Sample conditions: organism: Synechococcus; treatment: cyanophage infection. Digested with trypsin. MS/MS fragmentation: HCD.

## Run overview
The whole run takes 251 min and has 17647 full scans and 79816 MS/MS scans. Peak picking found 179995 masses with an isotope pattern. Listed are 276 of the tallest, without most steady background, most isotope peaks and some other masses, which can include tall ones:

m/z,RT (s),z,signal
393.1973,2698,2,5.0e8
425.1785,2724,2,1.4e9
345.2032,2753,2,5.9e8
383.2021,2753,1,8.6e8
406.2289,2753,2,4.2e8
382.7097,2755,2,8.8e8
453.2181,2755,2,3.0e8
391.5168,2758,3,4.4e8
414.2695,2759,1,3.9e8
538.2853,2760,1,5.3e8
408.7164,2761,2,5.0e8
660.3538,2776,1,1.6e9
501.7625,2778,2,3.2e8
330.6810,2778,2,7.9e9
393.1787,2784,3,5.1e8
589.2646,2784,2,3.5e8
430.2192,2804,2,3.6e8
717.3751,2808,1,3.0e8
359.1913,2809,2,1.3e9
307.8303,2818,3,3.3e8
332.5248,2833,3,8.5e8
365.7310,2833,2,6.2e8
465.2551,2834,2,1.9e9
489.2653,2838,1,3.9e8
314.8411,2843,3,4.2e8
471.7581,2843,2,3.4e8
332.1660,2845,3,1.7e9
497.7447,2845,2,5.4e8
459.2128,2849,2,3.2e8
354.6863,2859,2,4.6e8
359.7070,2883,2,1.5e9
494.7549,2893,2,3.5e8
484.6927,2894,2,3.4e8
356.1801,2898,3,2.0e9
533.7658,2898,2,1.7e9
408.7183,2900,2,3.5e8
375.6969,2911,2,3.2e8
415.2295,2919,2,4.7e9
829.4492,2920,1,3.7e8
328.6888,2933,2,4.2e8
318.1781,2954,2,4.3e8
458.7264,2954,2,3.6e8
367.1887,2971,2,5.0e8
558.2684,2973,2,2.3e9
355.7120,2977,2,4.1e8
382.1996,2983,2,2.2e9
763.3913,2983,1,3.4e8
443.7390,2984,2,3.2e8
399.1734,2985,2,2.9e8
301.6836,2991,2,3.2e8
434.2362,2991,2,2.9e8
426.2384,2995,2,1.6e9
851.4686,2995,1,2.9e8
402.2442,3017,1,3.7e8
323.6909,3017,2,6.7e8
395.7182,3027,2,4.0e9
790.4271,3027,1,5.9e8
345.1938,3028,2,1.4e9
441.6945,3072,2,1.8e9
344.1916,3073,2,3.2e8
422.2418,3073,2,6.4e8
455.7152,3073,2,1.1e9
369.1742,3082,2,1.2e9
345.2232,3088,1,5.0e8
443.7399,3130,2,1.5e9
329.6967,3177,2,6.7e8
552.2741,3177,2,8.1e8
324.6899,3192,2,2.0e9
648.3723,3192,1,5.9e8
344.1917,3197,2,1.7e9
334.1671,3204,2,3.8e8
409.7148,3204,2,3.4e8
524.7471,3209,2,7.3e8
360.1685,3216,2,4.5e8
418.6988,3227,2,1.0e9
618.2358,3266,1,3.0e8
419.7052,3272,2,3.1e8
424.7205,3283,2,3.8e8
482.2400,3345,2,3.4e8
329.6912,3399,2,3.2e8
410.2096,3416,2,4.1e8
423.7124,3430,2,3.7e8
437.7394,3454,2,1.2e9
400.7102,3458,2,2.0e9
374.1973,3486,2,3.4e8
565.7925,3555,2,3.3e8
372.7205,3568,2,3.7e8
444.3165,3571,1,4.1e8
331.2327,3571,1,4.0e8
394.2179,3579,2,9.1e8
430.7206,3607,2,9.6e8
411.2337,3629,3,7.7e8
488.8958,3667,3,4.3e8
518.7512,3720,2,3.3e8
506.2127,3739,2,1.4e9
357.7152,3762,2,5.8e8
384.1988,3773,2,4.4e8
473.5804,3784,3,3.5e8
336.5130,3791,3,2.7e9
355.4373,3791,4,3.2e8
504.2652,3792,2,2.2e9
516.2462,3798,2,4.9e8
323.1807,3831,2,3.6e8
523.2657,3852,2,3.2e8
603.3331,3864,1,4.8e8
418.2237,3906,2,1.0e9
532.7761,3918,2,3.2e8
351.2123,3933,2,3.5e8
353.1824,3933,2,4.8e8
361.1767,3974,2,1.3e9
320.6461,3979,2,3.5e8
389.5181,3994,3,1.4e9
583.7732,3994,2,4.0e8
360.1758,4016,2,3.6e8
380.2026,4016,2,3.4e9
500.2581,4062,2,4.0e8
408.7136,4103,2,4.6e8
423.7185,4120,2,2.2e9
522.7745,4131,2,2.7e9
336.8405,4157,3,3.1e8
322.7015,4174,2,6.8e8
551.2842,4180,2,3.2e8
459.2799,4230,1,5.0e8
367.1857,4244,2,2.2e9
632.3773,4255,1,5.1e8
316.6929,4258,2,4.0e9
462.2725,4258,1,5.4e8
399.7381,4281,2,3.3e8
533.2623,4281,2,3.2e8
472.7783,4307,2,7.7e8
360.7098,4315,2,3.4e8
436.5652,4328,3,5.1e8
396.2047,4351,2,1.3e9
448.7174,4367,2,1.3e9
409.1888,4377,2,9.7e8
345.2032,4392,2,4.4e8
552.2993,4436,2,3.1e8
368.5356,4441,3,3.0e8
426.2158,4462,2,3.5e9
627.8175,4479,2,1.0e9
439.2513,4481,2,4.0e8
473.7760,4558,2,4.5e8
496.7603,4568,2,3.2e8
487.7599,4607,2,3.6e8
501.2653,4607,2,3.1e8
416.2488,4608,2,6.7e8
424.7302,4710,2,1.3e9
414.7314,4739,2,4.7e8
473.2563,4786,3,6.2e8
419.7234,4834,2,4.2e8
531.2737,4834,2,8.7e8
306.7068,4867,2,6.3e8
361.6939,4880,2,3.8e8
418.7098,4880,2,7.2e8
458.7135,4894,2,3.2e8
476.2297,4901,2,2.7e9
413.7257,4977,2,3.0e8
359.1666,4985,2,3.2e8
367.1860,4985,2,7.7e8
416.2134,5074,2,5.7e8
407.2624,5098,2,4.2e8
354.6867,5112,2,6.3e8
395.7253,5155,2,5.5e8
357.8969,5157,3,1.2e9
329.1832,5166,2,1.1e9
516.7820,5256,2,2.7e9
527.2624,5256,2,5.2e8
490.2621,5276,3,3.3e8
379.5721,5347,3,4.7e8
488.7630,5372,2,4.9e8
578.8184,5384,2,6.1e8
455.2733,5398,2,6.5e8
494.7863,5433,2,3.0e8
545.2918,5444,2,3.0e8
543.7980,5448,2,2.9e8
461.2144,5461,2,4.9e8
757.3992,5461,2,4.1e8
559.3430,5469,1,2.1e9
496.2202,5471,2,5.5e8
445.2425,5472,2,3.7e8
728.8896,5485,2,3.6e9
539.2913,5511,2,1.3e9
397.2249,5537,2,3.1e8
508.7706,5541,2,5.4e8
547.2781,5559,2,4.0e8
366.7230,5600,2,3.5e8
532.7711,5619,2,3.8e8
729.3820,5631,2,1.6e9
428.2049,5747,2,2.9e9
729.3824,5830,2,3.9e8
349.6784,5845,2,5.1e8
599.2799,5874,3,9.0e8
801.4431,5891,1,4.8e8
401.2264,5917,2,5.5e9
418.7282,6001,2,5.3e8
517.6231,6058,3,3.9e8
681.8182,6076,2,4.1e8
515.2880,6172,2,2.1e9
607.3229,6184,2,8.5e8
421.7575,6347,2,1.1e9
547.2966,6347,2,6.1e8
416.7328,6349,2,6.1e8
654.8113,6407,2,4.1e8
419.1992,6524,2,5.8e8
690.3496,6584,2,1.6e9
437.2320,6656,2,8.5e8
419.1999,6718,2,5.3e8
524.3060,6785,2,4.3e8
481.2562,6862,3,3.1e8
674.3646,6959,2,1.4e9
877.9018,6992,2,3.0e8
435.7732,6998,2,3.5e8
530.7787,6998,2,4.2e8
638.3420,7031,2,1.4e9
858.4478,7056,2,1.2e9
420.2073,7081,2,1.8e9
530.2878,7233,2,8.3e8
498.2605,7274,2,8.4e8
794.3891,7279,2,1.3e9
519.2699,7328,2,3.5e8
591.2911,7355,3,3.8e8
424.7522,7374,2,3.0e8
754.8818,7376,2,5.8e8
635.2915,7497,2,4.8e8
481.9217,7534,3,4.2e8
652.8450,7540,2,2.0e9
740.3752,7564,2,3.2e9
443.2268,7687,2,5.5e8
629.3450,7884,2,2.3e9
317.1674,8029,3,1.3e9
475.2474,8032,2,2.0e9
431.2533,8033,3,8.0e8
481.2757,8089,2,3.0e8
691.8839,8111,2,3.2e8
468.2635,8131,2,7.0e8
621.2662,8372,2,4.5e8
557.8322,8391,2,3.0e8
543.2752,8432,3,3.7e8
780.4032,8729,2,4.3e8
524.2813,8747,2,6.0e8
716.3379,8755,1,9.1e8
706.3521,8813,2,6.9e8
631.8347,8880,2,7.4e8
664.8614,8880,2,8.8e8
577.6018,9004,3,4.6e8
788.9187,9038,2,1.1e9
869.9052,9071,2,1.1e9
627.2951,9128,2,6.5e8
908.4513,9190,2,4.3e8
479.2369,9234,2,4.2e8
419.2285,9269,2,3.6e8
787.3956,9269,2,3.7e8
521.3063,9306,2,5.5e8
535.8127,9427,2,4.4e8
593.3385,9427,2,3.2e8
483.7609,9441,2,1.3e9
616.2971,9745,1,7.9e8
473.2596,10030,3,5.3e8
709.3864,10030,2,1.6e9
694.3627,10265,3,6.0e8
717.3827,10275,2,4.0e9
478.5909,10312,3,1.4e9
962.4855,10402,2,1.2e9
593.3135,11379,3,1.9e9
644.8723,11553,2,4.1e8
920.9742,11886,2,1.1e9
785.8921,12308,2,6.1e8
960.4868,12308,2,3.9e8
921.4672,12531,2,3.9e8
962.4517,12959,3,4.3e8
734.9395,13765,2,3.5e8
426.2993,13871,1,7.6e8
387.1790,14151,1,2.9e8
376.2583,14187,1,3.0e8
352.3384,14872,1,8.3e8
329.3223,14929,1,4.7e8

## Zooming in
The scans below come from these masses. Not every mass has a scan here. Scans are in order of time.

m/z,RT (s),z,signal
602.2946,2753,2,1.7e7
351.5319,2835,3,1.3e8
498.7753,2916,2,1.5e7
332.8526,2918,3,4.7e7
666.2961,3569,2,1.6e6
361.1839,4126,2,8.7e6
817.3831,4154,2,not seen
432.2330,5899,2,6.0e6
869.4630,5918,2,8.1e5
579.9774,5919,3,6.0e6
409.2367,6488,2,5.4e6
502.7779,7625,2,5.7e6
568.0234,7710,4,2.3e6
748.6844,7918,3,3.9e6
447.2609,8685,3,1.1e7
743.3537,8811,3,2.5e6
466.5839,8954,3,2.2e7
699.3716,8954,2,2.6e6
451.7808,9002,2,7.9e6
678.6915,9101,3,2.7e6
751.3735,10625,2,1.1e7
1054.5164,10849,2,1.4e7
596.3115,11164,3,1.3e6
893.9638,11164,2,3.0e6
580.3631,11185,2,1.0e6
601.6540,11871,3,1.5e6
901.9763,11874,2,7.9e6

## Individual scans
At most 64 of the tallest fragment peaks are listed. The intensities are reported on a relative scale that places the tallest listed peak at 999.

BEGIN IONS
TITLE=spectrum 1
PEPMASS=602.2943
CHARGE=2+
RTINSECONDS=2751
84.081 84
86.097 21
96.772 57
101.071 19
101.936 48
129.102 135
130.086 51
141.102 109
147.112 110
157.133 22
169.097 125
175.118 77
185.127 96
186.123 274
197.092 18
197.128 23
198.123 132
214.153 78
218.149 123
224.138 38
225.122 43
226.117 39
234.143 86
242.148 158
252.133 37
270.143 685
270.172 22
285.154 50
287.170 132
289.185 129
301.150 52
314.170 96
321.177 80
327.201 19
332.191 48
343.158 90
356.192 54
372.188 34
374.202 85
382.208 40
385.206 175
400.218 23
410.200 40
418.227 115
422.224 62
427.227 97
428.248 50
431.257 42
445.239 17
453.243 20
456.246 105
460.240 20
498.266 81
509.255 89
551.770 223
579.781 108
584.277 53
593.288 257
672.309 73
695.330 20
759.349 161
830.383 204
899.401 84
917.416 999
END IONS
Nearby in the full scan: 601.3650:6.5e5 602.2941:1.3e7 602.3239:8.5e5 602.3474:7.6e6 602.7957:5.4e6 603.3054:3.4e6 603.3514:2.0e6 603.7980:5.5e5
Best hit: TK[Carbamidomethyl]SASYSTSSK, probability 75%
Annotation:
m/z 917.416: y9
m/z 270.143: b2-NH3
m/z 593.288: precursor-H2O²⁺
m/z 551.770: y10²⁺
m/z 830.383: y8
m/z 759.349: y7
m/z 129.102: y1-H2O
m/z 287.170: b2
m/z 147.112: y1
m/z 427.227: b4-H2O
m/z 509.255: y5
m/z 234.143: y2
m/z 374.202: b3
m/z 84.081: immonium K-NH3
m/z 899.401: y9-H2O
m/z 321.177: y3
m/z 672.309: y6
m/z 422.224: y4
m/z 356.192: b3-H2O
m/z 130.086: y1-NH3
m/z 695.330: b6
m/z 445.239: b4

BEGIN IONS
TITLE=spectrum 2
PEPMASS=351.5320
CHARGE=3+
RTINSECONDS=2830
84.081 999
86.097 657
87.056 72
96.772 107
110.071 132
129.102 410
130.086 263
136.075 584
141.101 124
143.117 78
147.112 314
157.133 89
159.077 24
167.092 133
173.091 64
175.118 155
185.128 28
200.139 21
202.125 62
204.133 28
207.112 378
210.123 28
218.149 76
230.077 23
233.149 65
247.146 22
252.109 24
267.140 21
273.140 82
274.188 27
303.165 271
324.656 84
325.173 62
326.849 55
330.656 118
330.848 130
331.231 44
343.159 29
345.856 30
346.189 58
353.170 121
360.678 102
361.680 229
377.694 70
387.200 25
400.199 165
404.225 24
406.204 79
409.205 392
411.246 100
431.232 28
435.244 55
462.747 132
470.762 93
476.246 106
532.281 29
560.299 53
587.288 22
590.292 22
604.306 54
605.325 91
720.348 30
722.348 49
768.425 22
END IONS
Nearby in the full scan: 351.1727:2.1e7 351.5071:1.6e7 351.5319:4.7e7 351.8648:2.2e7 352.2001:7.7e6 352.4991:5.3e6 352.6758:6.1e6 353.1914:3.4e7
Best hit: KLGH[Carbamidomethyl]NDLAK, probability 75%
Annotation:
m/z 84.081: immonium K-NH3
m/z 86.097: immonium L/I
m/z 129.102: y1-H2O
m/z 147.112: y1
m/z 130.086: y1-NH3
m/z 361.680: b6²⁺
m/z 110.071: immonium H
m/z 462.747: y8²⁺
m/z 141.101: b3-H2O²⁺
m/z 353.170: b6-NH3²⁺
m/z 406.204: y7²⁺
m/z 218.149: y2
m/z 87.056: immonium N
m/z 377.694: y6²⁺
m/z 560.299: y5
m/z 722.348: b6
m/z 331.231: y3
m/z 345.856: precursor-NH3³⁺
m/z 343.159: internal-NDL
m/z 247.146: b4²⁺
m/z 200.139: y2-H2O

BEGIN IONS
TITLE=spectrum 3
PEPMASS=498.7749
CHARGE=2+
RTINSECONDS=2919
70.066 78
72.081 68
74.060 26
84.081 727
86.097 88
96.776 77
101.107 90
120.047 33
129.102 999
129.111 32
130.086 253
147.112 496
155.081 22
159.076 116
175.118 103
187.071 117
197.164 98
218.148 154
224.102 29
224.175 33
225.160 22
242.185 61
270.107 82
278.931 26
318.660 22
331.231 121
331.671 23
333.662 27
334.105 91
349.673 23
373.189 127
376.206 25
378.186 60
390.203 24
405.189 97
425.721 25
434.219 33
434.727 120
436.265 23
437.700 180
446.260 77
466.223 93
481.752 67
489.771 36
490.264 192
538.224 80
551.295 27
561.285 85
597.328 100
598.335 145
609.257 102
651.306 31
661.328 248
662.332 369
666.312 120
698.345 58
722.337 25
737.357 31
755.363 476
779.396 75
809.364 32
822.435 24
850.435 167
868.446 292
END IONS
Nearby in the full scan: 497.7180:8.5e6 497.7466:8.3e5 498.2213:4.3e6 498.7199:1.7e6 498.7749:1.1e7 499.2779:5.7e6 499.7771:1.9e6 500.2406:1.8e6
Best hit: KLGHN[Deamidated]DLAK, probability 99%
Annotation:
m/z 129.102: y1-H2O
m/z 84.081: immonium K-NH3
m/z 147.112: y1
m/z 755.363: y7
m/z 868.446: y8
m/z 130.086: y1-NH3
m/z 490.264: precursor-NH3²⁺
m/z 850.435: b8
m/z 218.148: y2
m/z 331.231: y3
m/z 434.727: y8²⁺
m/z 666.312: b6
m/z 101.107: a1
m/z 86.097: immonium L/I
m/z 561.285: y5
m/z 446.260: y4
m/z 779.396: b7
m/z 242.185: b2
m/z 378.186: y7²⁺
m/z 698.345: y6
m/z 489.771: precursor-H2O²⁺
m/z 224.175: b2-H2O
m/z 737.357: y7-H2O
m/z 551.295: b5
m/z 333.662: b6²⁺
m/z 425.721: b8²⁺
m/z 390.203: b7²⁺
m/z 436.265: b4
m/z 349.673: y6²⁺
m/z 225.160: b2-NH3

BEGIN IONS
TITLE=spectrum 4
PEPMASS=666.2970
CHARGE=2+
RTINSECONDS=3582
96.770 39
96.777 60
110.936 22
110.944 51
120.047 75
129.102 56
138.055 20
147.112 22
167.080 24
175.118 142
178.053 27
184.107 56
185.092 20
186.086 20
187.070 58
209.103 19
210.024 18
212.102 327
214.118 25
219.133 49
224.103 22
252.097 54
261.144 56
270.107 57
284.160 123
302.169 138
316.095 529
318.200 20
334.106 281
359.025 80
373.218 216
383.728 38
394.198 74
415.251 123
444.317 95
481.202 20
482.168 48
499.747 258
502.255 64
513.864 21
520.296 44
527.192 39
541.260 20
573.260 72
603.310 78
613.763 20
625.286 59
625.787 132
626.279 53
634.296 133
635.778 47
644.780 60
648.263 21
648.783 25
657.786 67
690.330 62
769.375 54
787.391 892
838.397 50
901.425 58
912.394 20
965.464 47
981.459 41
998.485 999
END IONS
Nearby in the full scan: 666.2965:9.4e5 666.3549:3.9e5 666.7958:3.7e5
Best hit: EGM[Oxidation]PNPSTEPTR, probability 99%
Annotation:
m/z 998.485: y9
m/z 787.391: y7
m/z 316.095: b3-H2O
m/z 212.102: internal-PN
m/z 334.106: b3
m/z 499.747: y9²⁺
m/z 373.218: y3
m/z 175.118: y1
m/z 634.296: precursor-CH4SO²⁺
m/z 603.310: y5
m/z 394.198: y7²⁺
m/z 573.260: y10²⁺
m/z 657.786: precursor-NH3²⁺
m/z 502.255: y4
m/z 690.330: y6
m/z 187.070: b2
m/z 901.425: y8
m/z 270.107: b3-CH4SO
m/z 184.107: internal-PN-CO
m/z 769.375: y7-H2O
m/z 626.279: internal-PNPSTE
m/z 981.459: y9-NH3
m/z 527.192: b5-H2O
m/z 167.080: internal-PS-H2O
m/z 185.092: internal-PS
m/z 481.202: b5-CH4SO
m/z 541.260: y10-CH4SO²⁺

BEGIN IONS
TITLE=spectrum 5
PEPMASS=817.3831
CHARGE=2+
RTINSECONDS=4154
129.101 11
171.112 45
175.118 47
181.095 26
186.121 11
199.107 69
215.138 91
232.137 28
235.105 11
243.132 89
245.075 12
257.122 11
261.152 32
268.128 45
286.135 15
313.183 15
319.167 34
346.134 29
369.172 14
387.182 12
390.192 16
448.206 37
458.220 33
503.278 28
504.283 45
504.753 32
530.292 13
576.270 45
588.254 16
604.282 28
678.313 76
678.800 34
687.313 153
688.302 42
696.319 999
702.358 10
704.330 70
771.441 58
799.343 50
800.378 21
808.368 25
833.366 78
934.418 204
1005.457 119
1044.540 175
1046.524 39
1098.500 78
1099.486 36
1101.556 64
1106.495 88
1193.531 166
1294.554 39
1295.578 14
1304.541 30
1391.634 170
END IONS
Best hit: IEPTSTATEQQESGR, probability 99%
Annotation:
m/z 696.319: y13²⁺
m/z 934.418: y8
m/z 1391.634: y13
m/z 1193.531: y11
m/z 687.313: y6-NH3
m/z 1005.457: y9
m/z 215.138: a2
m/z 243.132: b2
m/z 1106.495: y10
m/z 833.366: y7
m/z 704.330: y6
m/z 199.107: internal-PT
m/z 175.118: y1
m/z 576.270: y5
m/z 171.112: internal-PT-CO
m/z 448.206: y4
m/z 319.167: y3
m/z 458.220: internal-PTSTA
m/z 232.137: y2
m/z 181.095: internal-PT-H2O
m/z 808.368: precursor-H2O²⁺
m/z 588.254: y11-H2O²⁺
m/z 387.182: internal-PTST
m/z 257.122: internal-QQ

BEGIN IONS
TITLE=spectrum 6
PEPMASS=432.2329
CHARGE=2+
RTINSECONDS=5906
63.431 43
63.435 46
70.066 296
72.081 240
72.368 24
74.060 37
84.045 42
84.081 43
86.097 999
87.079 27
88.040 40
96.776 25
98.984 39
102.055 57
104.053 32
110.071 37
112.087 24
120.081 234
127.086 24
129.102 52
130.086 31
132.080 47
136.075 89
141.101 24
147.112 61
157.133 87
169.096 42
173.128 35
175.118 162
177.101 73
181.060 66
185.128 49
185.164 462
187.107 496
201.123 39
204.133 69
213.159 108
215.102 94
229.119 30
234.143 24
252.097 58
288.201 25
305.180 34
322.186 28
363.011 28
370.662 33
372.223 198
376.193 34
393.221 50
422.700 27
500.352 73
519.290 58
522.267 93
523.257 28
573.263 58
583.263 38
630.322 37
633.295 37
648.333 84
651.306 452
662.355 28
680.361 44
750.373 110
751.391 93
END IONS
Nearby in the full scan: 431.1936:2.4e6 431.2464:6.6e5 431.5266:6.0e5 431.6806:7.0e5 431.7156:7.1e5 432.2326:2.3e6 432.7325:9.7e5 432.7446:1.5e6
Best hit: IVEEAFR, probability 99%
Annotation:
m/z 86.097: immonium L/I
m/z 185.164: a2
m/z 651.306: y5
m/z 72.081: immonium V
m/z 120.081: immonium F
m/z 175.118: y1
m/z 750.373: y6
m/z 213.159: b2
m/z 522.267: y4
m/z 102.055: immonium E
m/z 393.221: y3
m/z 84.045: immonium E-H2O
m/z 201.123: internal-VE-CO
m/z 633.295: y5-H2O
m/z 376.193: y3-NH3
m/z 229.119: internal-VE
m/z 322.186: y2
m/z 112.087: immonium R-NH3

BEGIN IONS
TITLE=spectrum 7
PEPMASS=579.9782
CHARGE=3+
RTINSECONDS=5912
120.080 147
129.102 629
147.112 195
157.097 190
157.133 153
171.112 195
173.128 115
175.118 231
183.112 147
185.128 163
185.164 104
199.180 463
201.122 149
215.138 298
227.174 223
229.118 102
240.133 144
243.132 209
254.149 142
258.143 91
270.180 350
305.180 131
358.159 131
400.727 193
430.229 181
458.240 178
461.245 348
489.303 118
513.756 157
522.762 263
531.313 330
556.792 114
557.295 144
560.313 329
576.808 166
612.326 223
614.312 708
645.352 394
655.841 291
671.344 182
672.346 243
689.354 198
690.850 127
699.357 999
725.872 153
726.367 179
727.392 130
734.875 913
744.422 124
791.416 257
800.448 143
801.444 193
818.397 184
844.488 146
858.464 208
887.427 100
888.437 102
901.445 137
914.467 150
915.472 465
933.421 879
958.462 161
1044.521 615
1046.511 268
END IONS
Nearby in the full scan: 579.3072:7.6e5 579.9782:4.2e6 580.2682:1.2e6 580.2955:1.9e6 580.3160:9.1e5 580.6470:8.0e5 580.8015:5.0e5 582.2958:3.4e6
Best hit: GVIASSAGNHAQGVALSAK, probability 99%
Annotation:
m/z 699.357: y15²⁺
m/z 734.875: y16²⁺
m/z 129.102: a2
m/z 270.180: b3
m/z 655.841: y14²⁺
m/z 791.416: y17²⁺
m/z 612.326: y13²⁺
m/z 147.112: y1
m/z 157.097: b2
m/z 726.367: y16-NH3²⁺
m/z 576.808: y12²⁺
m/z 725.872: y16-H2O²⁺
m/z 201.122: y2-NH3
m/z 844.488: y9
m/z 305.180: y3
m/z 690.850: y15-NH3²⁺
m/z 489.303: y5

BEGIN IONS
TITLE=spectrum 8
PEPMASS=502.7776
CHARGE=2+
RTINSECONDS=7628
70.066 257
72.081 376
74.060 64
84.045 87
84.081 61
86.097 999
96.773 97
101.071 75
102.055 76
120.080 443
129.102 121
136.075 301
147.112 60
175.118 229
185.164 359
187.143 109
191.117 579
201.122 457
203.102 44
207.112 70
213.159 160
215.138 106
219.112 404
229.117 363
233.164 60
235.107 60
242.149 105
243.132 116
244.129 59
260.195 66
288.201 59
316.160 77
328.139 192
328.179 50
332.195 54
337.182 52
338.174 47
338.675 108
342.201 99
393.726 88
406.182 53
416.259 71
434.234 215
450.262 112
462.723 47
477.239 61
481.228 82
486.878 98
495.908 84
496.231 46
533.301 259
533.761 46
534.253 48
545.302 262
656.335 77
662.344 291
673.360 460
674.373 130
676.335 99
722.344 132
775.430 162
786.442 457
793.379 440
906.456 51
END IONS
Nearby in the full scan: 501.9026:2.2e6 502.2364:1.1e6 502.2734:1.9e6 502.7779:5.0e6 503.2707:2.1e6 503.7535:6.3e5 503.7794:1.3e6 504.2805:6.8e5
Best hit: AFLQEQLR, probability 99%
Annotation:
m/z 86.097: immonium L/I
m/z 191.117: a2
m/z 673.360: y5
m/z 786.442: y6
m/z 120.080: immonium F
m/z 219.112: b2
m/z 545.302: y4
m/z 175.118: y1
m/z 393.726: y6²⁺
m/z 84.045: immonium E-H2O
m/z 656.335: y5-NH3
m/z 102.055: immonium E
m/z 101.071: immonium Q
m/z 416.259: y3
m/z 288.201: y2
m/z 332.195: b3
m/z 337.182: y5²⁺
m/z 328.179: y5-H2O²⁺

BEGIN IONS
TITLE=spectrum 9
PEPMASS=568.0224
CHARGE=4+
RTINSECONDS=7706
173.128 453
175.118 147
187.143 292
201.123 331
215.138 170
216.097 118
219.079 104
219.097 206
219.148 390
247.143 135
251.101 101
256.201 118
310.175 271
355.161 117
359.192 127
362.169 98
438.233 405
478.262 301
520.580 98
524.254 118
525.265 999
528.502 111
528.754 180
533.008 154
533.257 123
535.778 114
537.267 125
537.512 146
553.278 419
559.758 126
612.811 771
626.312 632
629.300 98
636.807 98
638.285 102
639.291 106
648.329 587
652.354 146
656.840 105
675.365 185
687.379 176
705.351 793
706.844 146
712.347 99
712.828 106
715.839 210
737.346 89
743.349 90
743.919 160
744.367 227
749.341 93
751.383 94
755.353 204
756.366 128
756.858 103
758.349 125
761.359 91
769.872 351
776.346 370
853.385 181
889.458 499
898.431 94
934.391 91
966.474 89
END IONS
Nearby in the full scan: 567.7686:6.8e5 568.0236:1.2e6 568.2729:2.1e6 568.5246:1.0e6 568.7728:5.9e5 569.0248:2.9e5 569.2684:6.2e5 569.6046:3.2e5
Best hit: [Carbamidomethyl]-AMPGMLVFRPGDANETSGAYK, probability 20%; AMPGM[Carbamidomethyl]LVFRPGDANETSGAYK, probability 5%
Localization is not certain.
Annotation (first sequence):
m/z 525.265: y5
m/z 626.312: y6
m/z 438.233: y4
m/z 310.175: y2
m/z 755.353: y7
m/z 756.858: y14²⁺
m/z 737.346: y7-H2O

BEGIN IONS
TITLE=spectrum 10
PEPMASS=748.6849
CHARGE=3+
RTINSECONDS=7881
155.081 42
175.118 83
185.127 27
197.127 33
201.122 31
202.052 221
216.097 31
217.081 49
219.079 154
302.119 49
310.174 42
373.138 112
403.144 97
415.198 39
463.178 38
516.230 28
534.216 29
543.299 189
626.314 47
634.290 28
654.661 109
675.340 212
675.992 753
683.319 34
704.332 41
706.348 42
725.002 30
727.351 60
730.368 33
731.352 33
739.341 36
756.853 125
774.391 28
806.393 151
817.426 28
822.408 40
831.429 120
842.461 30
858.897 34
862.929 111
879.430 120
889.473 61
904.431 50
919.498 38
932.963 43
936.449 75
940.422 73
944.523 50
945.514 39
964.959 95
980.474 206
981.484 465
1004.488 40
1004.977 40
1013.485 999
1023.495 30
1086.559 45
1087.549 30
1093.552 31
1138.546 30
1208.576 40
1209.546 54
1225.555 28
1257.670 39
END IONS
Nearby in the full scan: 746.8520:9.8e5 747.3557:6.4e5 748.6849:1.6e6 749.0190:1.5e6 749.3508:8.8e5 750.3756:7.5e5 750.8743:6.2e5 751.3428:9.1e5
Best hit: AM[Oxidation]PGM[Oxidation]LVFRPGDANETSGAYK, probability 99%
Annotation:
m/z 1013.485: y19²⁺
m/z 675.992: y19³⁺
m/z 981.484: y19-CH4SO²⁺
m/z 219.079: b2
m/z 806.393: y15²⁺
m/z 756.853: y14²⁺
m/z 862.929: y16²⁺
m/z 964.959: y18²⁺
m/z 936.449: y17²⁺
m/z 727.351: precursor-CH4SO³⁺
m/z 626.314: y6
m/z 932.963: y18-CH4SO²⁺
m/z 155.081: b2-CH4SO
m/z 310.174: y2
m/z 1004.488: y19-H2O²⁺
m/z 1004.977: y19-NH3²⁺
m/z 415.198: internal-PGM[Oxidation]L
m/z 683.319: y13²⁺
m/z 216.097: internal-SGA
m/z 725.002: y20³⁺

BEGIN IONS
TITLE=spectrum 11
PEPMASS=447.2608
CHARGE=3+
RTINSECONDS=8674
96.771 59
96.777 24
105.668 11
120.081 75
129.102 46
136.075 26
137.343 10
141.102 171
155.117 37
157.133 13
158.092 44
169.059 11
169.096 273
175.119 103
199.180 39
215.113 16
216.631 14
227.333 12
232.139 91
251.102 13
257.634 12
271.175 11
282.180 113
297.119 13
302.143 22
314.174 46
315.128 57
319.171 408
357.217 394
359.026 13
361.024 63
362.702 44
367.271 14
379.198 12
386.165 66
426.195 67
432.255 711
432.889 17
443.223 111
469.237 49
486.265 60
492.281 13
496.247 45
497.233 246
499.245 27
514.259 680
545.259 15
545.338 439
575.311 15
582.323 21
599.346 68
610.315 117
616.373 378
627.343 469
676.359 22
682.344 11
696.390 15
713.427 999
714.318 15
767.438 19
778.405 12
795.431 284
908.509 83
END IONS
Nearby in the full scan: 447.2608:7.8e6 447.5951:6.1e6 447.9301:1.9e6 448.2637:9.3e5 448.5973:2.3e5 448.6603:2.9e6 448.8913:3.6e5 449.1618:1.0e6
Best hit: KAENALPAILSGR, probability 99%
Annotation:
m/z 713.427: y7
m/z 432.255: y4
m/z 514.259: b5
m/z 627.343: b6
m/z 545.338: y5
m/z 319.171: y3
m/z 357.217: y7²⁺
m/z 616.373: y6
m/z 795.431: b8
m/z 169.096: internal-PA
m/z 497.233: b5-NH3
m/z 141.102: internal-PA-CO
m/z 610.315: b6-NH3
m/z 282.180: internal-ALP
m/z 443.223: b4
m/z 175.119: y1
m/z 232.139: y2
m/z 908.509: b9
m/z 599.346: y6-NH3
m/z 426.195: b4-NH3
m/z 386.165: internal-AENA
m/z 486.265: a5
m/z 315.128: internal-AEN
m/z 314.174: b6²⁺
m/z 496.247: b5-H2O
m/z 362.702: b7²⁺
m/z 158.092: y1-NH3
m/z 302.143: y3-NH3
m/z 767.438: a8
m/z 215.113: y2-NH3
m/z 216.631: y4²⁺
m/z 297.119: internal-AEN-H2O
m/z 778.405: b8-NH3
m/z 257.634: b5²⁺

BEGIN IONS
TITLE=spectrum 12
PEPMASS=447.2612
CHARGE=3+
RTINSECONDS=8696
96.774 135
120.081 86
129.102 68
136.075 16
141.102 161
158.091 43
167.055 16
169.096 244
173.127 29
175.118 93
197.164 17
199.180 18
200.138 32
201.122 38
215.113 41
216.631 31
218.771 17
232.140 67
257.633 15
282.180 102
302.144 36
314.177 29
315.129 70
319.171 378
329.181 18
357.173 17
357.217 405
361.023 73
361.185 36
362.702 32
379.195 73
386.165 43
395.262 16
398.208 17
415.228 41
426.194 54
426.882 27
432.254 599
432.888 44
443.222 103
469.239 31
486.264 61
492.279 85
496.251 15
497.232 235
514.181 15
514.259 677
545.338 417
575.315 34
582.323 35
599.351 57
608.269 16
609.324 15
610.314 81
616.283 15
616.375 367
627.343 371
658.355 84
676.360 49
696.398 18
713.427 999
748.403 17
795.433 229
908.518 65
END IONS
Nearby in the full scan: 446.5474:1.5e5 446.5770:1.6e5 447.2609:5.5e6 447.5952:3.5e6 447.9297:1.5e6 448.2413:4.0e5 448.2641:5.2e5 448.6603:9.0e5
Same precursor as scan 11 and at about the same time. Recurring here: scan 11's y2, y3, y4, y4²⁺, y5, y6, y7 and y7²⁺.
Best hit: KAENALPAILSGR, probability 99%
Annotation:
m/z 713.427: y7
m/z 514.259: b5
m/z 432.254: y4
m/z 545.338: y5
m/z 357.217: y7²⁺
m/z 319.171: y3
m/z 627.343: b6
m/z 616.375: y6
m/z 169.096: internal-PA
m/z 497.232: b5-NH3
m/z 795.433: b8
m/z 141.102: internal-PA-CO
m/z 443.222: b4
m/z 282.180: internal-ALP
m/z 175.118: y1
m/z 610.314: b6-NH3
m/z 315.129: internal-AEN
m/z 232.140: y2
m/z 908.518: b9
m/z 486.264: a5
m/z 599.351: y6-NH3
m/z 426.194: b4-NH3
m/z 158.091: y1-NH3
m/z 386.165: internal-AENA
m/z 415.228: y4-NH3
m/z 215.113: y2-NH3
m/z 201.122: internal-LS
m/z 302.144: y3-NH3
m/z 200.138: b2
m/z 362.702: b7²⁺
m/z 216.631: y4²⁺
m/z 173.127: internal-LS-CO
m/z 314.177: b6²⁺
m/z 696.398: y7-NH3
m/z 329.181: b3
m/z 395.262: internal-LPAI
m/z 496.251: b5-H2O
m/z 257.633: b5²⁺

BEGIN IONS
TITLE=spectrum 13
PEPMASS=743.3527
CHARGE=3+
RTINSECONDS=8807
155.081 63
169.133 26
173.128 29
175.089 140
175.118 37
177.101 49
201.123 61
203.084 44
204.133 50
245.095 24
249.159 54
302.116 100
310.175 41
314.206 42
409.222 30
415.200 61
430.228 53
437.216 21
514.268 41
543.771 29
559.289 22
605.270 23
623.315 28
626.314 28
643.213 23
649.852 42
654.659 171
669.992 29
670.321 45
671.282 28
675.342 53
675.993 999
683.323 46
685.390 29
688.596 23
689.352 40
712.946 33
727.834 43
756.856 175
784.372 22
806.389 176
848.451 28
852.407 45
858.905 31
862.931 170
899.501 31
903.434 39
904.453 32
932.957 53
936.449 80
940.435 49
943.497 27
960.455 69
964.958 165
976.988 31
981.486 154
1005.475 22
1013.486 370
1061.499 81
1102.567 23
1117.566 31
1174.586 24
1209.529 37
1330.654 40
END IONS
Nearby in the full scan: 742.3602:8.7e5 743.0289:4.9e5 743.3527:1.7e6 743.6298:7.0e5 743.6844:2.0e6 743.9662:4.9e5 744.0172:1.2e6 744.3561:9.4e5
Against scan 10, the neutral mass is about 16.00 Da lighter. The peaks in common include scan 10's y13²⁺, y14²⁺, y15²⁺, y16²⁺, y17²⁺, y18²⁺, y19²⁺ and y19³⁺. Moved by the same mass: that scan's b2 to 203.084.
Best hit: AMPGM[Oxidation]LVFRPGDANETSGAYK, probability 99%
Annotation:
m/z 675.993: y19³⁺
m/z 1013.486: y19²⁺
m/z 806.389: y15²⁺
m/z 756.856: y14²⁺
m/z 862.931: y16²⁺
m/z 964.958: y18²⁺
m/z 981.486: y19-CH4SO²⁺
m/z 175.089: a2
m/z 302.116: internal-PGM[Oxidation]
m/z 936.449: y17²⁺
m/z 415.200: internal-PGM[Oxidation]L
m/z 932.957: y18-CH4SO²⁺
m/z 940.435: y9
m/z 683.323: y13²⁺
m/z 203.084: b2
m/z 514.268: internal-PGM[Oxidation]LV
m/z 310.175: y2
m/z 1209.529: y12
m/z 904.453: y17-CH4SO²⁺
m/z 626.314: y6
m/z 605.270: y12²⁺

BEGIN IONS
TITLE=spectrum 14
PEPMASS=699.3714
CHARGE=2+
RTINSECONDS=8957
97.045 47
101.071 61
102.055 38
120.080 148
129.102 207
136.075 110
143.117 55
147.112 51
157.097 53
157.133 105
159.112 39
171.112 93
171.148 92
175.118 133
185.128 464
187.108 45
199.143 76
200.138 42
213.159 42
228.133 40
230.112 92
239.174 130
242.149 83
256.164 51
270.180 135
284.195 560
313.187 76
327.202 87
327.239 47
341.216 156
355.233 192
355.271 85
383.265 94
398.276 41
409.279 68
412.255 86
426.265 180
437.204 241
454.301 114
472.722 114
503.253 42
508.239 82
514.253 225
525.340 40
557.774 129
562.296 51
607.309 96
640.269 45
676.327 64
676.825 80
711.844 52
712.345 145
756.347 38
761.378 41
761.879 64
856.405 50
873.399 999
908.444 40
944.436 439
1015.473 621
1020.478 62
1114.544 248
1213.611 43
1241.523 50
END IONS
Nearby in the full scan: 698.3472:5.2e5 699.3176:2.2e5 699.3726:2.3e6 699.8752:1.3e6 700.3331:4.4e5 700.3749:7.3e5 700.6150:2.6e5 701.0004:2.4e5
Best hit: LAVVAAPFDHMAR, probability 99%
Annotation:
m/z 873.399: y7
m/z 1015.473: y9
m/z 284.195: b3
m/z 185.128: b2
m/z 944.436: y8
m/z 1114.544: y10
m/z 437.204: y7²⁺
m/z 514.253: y4
m/z 341.216: internal-AVVA
m/z 120.080: immonium F
m/z 270.180: internal-AVV
m/z 175.118: y1
m/z 557.774: y10²⁺
m/z 454.301: b5
m/z 472.722: y8²⁺
m/z 157.133: a2
m/z 607.309: y11²⁺
m/z 383.265: b4
m/z 171.112: internal-AV
m/z 171.148: internal-VV-CO
m/z 355.271: a4
m/z 242.149: internal-VAA
m/z 508.239: y9²⁺
m/z 199.143: internal-VV
m/z 143.117: internal-AV-CO
m/z 1213.611: y11
m/z 525.340: b6

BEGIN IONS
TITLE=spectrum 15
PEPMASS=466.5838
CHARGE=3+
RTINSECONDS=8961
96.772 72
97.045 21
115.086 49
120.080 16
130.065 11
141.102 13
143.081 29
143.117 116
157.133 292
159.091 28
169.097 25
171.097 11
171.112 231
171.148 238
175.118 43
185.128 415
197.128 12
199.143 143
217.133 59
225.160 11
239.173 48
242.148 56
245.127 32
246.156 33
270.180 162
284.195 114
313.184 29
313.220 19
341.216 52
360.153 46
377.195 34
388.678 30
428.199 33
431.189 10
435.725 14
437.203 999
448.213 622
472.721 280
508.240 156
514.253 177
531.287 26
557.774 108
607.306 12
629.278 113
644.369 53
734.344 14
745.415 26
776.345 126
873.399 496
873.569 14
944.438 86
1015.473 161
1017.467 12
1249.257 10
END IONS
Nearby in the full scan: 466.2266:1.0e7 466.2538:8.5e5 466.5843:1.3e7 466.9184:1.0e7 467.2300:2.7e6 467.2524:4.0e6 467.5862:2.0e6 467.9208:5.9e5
The same neutral mass as scan 14, at another charge and at about the same time. The peaks in common include scan 14's y7, y7²⁺, y8, y8²⁺, y9, y9²⁺, y10²⁺ and y11²⁺.
Best hit: LAVVAAPFDHMAR, probability 99%
Annotation:
m/z 437.203: y7²⁺
m/z 873.399: y7
m/z 185.128: b2
m/z 157.133: a2
m/z 472.721: y8²⁺
m/z 171.148: internal-VV-CO
m/z 171.112: internal-AV
m/z 514.253: y4
m/z 270.180: internal-AVV
m/z 1015.473: y9
m/z 508.240: y9²⁺
m/z 199.143: internal-VV
m/z 776.345: y6
m/z 143.117: internal-AV-CO
m/z 284.195: b3
m/z 629.278: y5
m/z 557.774: y10²⁺
m/z 944.438: y8
m/z 217.133: internal-PF-CO
m/z 242.148: internal-VAA
m/z 341.216: internal-AVVA
m/z 115.086: internal-AA-CO
m/z 360.153: internal-PFD
m/z 175.118: y1
m/z 377.195: y3
m/z 246.156: y2
m/z 428.199: y7-H2O²⁺
m/z 245.127: internal-PF
m/z 388.678: y6²⁺
m/z 143.081: internal-AA
m/z 169.097: internal-AP
m/z 120.080: immonium F
m/z 141.102: internal-AP-CO
m/z 607.306: y11²⁺
m/z 431.189: internal-APFD

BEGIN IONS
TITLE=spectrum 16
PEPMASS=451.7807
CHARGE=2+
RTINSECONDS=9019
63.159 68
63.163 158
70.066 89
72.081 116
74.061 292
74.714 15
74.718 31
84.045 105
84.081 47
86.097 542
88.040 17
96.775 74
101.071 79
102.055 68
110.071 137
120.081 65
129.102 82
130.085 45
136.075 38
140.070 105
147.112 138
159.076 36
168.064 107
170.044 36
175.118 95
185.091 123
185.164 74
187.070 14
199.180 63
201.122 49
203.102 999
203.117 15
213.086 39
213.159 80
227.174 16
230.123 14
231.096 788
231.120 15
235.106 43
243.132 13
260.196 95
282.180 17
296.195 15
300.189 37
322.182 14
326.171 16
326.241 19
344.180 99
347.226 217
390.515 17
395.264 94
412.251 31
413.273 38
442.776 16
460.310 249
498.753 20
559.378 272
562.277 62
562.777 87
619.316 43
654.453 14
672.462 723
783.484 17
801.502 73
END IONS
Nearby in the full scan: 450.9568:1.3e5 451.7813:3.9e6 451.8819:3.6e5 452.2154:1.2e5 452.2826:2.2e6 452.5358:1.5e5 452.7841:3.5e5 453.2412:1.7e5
Best hit: TELVLSLK, probability 99%
Annotation:
m/z 203.102: a2
m/z 231.096: b2
m/z 672.462: y6
m/z 86.097: immonium L/I
m/z 74.061: a1
m/z 559.378: y5
m/z 460.310: y4
m/z 347.226: y3
m/z 147.112: y1
m/z 72.081: immonium V
m/z 84.045: immonium E-H2O
m/z 344.180: b3
m/z 260.196: y2
m/z 129.102: y1-H2O
m/z 213.159: internal-LV
m/z 185.164: internal-LV-CO
m/z 801.502: y7
m/z 102.055: immonium E
m/z 201.122: internal-LS
m/z 84.081: immonium K-NH3
m/z 130.085: y1-NH3
m/z 213.086: b2-H2O
m/z 413.273: internal-LVLS
m/z 300.189: internal-VLS
m/z 326.241: internal-LVL
m/z 282.180: internal-VLS-H2O
m/z 442.776: precursor-H2O²⁺
m/z 326.171: b3-H2O
m/z 654.453: y6-H2O
m/z 243.132: internal-EL

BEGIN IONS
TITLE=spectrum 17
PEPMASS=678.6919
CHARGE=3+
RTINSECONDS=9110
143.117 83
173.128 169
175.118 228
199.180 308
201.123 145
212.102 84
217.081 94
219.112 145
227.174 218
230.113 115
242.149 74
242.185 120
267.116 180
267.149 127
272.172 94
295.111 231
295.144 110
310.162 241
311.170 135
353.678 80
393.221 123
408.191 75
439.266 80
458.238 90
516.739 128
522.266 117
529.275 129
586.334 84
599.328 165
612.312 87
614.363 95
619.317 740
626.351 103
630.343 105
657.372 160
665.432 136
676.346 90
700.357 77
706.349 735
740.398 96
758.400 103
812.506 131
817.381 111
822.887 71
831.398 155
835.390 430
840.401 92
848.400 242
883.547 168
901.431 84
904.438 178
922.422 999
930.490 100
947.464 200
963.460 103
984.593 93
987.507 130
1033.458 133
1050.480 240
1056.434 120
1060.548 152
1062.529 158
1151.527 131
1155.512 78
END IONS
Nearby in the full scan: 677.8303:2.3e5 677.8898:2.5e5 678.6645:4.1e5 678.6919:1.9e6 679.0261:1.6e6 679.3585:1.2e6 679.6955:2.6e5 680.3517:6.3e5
Best hit: ILKPGGVFATQSESPEAFR, probability 99%
Annotation:
m/z 922.422: y8
m/z 619.317: y5
m/z 706.349: y6
m/z 835.390: y7
m/z 199.180: a2
m/z 310.162: y5²⁺
m/z 1050.480: y9
m/z 175.118: y1
m/z 227.174: b2
m/z 831.398: y16-H2O²⁺
m/z 219.112: internal-FA
m/z 665.432: b7
m/z 311.170: internal-PGGV
m/z 1033.458: y9-NH3
m/z 1151.527: y10
m/z 812.506: b8
m/z 529.275: internal-PGGVFA
m/z 516.739: y9-H2O²⁺
m/z 393.221: y3
m/z 242.185: internal-LK
m/z 522.266: y4
m/z 230.113: internal-TQ
m/z 817.381: y7-H2O
m/z 217.081: internal-SE
m/z 984.593: b10
m/z 840.401: y16²⁺
m/z 458.238: internal-PGGVF
m/z 212.102: internal-PGG
m/z 353.678: y6²⁺

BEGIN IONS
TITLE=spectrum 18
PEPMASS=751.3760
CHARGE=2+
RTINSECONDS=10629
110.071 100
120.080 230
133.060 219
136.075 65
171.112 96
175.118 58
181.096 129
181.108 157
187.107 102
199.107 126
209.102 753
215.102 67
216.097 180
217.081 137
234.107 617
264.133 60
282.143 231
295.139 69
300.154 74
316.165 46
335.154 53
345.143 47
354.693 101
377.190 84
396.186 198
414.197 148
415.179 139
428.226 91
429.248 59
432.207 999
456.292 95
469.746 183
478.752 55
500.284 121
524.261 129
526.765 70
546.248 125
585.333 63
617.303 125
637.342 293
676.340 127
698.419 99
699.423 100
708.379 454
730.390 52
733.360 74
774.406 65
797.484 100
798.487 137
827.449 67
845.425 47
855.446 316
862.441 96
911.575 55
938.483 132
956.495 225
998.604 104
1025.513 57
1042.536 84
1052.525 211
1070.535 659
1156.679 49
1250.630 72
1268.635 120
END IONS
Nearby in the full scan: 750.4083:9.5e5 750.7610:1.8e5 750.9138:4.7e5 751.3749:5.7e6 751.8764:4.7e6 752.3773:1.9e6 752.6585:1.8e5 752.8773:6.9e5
Best hit: HAPAFLAFTNPTTN, probability 99%
Annotation:
m/z 432.207: y4
m/z 209.102: b2
m/z 1070.535: b10
m/z 234.107: y2
m/z 708.379: b7
m/z 855.446: b8
m/z 637.342: b6
m/z 282.143: internal-PTT-H2O
m/z 120.080: immonium F
m/z 956.495: b9
m/z 133.060: y1
m/z 1052.525: b10-H2O
m/z 469.746: b9-H2O²⁺
m/z 216.097: y2-H2O
m/z 181.108: a2
m/z 414.197: y4-H2O
m/z 415.179: y4-NH3
m/z 217.081: y2-NH3
m/z 938.483: b9-H2O
m/z 524.261: b5
m/z 181.096: internal-PT-H2O
m/z 676.340: b13-H2O²⁺
m/z 199.107: internal-PT
m/z 546.248: y5
m/z 500.284: internal-PAFLA
m/z 1268.635: b12
m/z 354.693: b7²⁺
m/z 110.071: immonium H
m/z 171.112: internal-PT-CO
m/z 428.226: b8²⁺
m/z 1042.536: a10
m/z 377.190: b4
m/z 300.154: internal-PTT
m/z 1250.630: b12-H2O
m/z 526.765: b10-H2O²⁺
m/z 827.449: a8
m/z 429.248: internal-PAFL
m/z 478.752: b9²⁺
m/z 335.154: y3
m/z 316.165: internal-PAF

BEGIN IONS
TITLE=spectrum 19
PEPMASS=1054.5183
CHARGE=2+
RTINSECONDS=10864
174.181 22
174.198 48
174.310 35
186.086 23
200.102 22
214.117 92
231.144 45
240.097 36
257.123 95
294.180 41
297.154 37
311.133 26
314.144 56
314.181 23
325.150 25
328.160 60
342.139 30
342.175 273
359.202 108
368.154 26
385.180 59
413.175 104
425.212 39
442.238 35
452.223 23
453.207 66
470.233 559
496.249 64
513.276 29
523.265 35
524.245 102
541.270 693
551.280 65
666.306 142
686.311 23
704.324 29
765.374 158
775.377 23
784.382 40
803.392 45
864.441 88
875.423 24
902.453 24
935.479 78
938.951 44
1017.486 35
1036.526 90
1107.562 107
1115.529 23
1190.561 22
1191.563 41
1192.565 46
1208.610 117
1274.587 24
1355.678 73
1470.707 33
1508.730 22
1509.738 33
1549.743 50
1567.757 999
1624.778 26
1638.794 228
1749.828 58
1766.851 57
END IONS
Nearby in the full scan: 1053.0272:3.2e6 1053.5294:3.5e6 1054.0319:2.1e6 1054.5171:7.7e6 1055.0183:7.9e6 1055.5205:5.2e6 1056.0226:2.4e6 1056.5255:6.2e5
Best hit: none found

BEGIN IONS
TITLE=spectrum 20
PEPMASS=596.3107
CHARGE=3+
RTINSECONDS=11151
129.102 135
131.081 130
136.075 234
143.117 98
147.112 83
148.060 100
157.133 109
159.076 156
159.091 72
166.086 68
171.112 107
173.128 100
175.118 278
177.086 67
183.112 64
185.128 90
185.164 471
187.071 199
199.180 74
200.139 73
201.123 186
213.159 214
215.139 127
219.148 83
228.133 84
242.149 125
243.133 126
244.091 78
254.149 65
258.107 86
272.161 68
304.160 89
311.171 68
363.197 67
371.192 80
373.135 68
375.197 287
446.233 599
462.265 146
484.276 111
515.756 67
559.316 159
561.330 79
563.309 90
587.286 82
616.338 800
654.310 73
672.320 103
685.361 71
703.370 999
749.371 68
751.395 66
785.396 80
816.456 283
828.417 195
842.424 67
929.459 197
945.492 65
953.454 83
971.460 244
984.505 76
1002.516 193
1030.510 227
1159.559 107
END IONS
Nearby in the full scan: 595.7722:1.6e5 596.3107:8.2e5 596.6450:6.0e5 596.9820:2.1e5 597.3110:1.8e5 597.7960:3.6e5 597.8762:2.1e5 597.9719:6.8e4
Best hit: VIGADESLGELSGLAAER, probability 99%
Annotation:
m/z 703.370: y7
m/z 616.338: y6
m/z 446.233: y4
m/z 185.164: a2
m/z 375.197: y3
m/z 816.456: y8
m/z 175.118: y1
m/z 971.460: b10
m/z 213.159: b2
m/z 187.071: internal-AD
m/z 1002.516: y10
m/z 201.123: internal-SL
m/z 559.316: y5
m/z 159.076: internal-AD-CO
m/z 215.139: internal-EL-CO
m/z 243.133: internal-EL
m/z 242.149: internal-IGA
m/z 157.133: internal-LA-CO
m/z 171.112: internal-IG
m/z 672.320: b7
m/z 173.128: internal-SL-CO
m/z 143.117: internal-IG-CO
m/z 185.128: internal-LA
m/z 304.160: y2
m/z 953.454: b10-H2O
m/z 785.396: b8
m/z 244.091: internal-GAD
m/z 984.505: y10-H2O
m/z 654.310: b7-H2O
m/z 685.361: y7-H2O
m/z 373.135: internal-GADE
m/z 842.424: b9
m/z 945.492: y9
m/z 183.112: internal-SL-H2O

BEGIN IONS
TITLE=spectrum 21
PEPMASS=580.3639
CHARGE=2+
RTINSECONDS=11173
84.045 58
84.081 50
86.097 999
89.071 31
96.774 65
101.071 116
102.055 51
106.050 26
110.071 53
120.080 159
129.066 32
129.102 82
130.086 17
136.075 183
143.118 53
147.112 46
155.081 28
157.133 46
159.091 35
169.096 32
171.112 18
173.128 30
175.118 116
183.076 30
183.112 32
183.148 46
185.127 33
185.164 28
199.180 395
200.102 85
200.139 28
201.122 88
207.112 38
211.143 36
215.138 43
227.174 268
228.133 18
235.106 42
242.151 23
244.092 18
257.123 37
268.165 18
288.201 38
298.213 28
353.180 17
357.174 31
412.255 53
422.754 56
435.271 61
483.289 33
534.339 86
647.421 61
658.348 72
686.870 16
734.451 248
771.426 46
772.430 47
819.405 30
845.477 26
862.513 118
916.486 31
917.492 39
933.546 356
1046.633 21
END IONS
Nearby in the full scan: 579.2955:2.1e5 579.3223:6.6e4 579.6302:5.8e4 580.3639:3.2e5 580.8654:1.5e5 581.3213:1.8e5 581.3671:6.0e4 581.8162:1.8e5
Best hit: LLAQSIVFIR, probability 99%
Annotation:
m/z 86.097: immonium L/I
m/z 199.180: a2
m/z 933.546: y8
m/z 227.174: b2
m/z 734.451: y6
m/z 120.080: immonium F
m/z 862.513: y7
m/z 175.118: y1
m/z 101.071: immonium Q
m/z 201.122: internal-SI
m/z 534.339: y4
m/z 200.102: internal-AQ
m/z 435.271: y3
m/z 647.421: y5
m/z 84.045: immonium Q-NH3
m/z 422.754: y7-H2O²⁺
m/z 157.133: internal-LA-CO
m/z 288.201: y2
m/z 185.127: internal-LA
m/z 183.112: internal-SI-H2O
m/z 173.128: internal-SI-CO
m/z 298.213: b3
m/z 845.477: y7-NH3
m/z 1046.633: y9

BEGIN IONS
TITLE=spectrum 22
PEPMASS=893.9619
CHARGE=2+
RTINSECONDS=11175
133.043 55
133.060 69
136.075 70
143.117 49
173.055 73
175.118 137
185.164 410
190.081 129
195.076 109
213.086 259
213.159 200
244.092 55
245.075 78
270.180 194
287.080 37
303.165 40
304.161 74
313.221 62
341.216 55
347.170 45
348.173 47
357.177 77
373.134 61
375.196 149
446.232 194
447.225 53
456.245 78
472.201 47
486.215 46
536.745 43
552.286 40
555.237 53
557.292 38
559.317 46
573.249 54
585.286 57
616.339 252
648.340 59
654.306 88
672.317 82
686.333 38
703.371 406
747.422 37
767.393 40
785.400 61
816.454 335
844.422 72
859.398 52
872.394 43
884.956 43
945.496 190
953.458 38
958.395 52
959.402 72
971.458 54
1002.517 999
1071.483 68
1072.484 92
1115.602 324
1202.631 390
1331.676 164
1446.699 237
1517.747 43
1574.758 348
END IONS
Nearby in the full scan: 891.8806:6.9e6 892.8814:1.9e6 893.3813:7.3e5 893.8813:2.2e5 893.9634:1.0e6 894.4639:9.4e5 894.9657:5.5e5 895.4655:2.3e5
Same neutral mass as scan 20, at another charge and at about the same time. The peaks in common include scan 20's y3, y4, y5, y6, y7, y8, y9 and y10.
Best hit: VIGADESLGELSGLAAER, probability 99%
Annotation:
m/z 1002.517: y10
m/z 185.164: a2
m/z 703.371: y7
m/z 1202.631: y12
m/z 1574.758: y16
m/z 816.454: y8
m/z 1115.602: y11
m/z 616.339: y6
m/z 1446.699: y14
m/z 213.159: b2
m/z 446.232: y4
m/z 270.180: b3
m/z 945.496: y9
m/z 1331.676: y13
m/z 375.196: y3
m/z 175.118: y1
m/z 654.306: b7-H2O
m/z 672.317: b7
m/z 456.245: b5
m/z 245.075: internal-DE
m/z 357.177: internal-IGAD
m/z 304.161: y2
m/z 844.422: y17²⁺
m/z 313.221: a4
m/z 373.134: internal-GADE
m/z 785.400: b8
m/z 585.286: b6
m/z 341.216: b4
m/z 244.092: internal-GAD
m/z 971.458: b10
m/z 559.317: y5
m/z 884.956: precursor-H2O²⁺
m/z 1517.747: y15
m/z 767.393: b8-H2O
m/z 953.458: b10-H2O
m/z 557.292: a6

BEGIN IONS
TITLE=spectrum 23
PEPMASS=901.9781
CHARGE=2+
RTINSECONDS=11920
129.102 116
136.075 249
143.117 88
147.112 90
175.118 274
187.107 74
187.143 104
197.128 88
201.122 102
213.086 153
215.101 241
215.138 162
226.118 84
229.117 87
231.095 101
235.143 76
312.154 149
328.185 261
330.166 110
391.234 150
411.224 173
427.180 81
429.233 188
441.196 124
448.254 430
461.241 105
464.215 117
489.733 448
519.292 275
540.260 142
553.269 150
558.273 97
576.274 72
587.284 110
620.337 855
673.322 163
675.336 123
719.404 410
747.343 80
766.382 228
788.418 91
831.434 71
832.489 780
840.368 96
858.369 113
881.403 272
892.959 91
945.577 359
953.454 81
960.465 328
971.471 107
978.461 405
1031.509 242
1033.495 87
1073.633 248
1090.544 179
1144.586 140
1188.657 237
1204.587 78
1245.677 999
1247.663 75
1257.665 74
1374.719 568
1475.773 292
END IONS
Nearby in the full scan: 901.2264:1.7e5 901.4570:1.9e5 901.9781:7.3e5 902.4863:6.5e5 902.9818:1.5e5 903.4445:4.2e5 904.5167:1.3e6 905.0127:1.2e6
Best hit: VDLTEGDQILVTAGPFK, probability 99%
Annotation:
m/z 1245.677: y12
m/z 620.337: y6
m/z 832.489: y8
m/z 1374.719: y13
m/z 448.254: y4
m/z 719.404: y7
m/z 945.577: y9
m/z 1475.773: y14
m/z 519.292: y5
m/z 328.185: b3
m/z 1073.633: y10
m/z 215.101: b2
m/z 1188.657: y11
m/z 429.233: b4
m/z 411.224: b4-H2O
m/z 215.138: internal-LT
m/z 213.086: internal-TE-H2O
m/z 391.234: y3
m/z 312.154: internal-DLT-H2O
m/z 540.260: b5-H2O
m/z 129.102: y1-H2O
m/z 330.166: internal-DLT
m/z 971.471: b9
m/z 187.143: internal-LT-CO
m/z 201.122: internal-VT
m/z 231.095: internal-TE
m/z 558.273: b5
m/z 840.368: b8-H2O
m/z 147.112: y1
m/z 197.128: internal-LT-H2O
m/z 229.117: internal-DL
m/z 226.118: internal-AGP
m/z 953.454: b9-H2O
m/z 187.107: a2

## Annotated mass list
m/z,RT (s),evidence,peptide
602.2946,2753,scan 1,TK[Carbamidomethyl]SASYSTSSK (uncertain)
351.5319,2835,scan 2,KLGH[Carbamidomethyl]NDLAK (uncertain)
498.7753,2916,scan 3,KLGHN[Deamidated]DLAK
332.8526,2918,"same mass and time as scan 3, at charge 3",KLGHN[Deamidated]DLAK
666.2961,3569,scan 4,EGM[Oxidation]PNPSTEPTR
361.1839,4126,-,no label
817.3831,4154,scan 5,IEPTSTATEQQESGR
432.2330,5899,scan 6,IVEEAFR
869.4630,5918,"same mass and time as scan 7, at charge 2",GVIASSAGNHAQGVALSAK
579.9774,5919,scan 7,GVIASSAGNHAQGVALSAK
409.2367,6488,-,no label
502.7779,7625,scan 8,AFLQEQLR
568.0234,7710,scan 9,[Carbamidomethyl]-AMPGMLVFRPGDANETSGAYK (only a guess)
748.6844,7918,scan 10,AM[Oxidation]PGM[Oxidation]LVFRPGDANETSGAYK
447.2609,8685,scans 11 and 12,KAENALPAILSGR
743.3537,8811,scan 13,AMPGM[Oxidation]LVFRPGDANETSGAYK
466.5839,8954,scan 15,LAVVAAPFDHMAR
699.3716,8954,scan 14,LAVVAAPFDHMAR
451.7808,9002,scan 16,TELVLSLK
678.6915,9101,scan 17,ILKPGGVFATQSESPEAFR
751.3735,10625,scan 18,HAPAFLAFTNPTTN
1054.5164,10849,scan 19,no label
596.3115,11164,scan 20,VIGADESLGELSGLAAER
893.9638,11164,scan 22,VIGADESLGELSGLAAER
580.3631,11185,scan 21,LLAQSIVFIR
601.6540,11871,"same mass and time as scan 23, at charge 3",VDLTEGDQILVTAGPFK
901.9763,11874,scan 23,VDLTEGDQILVTAGPFK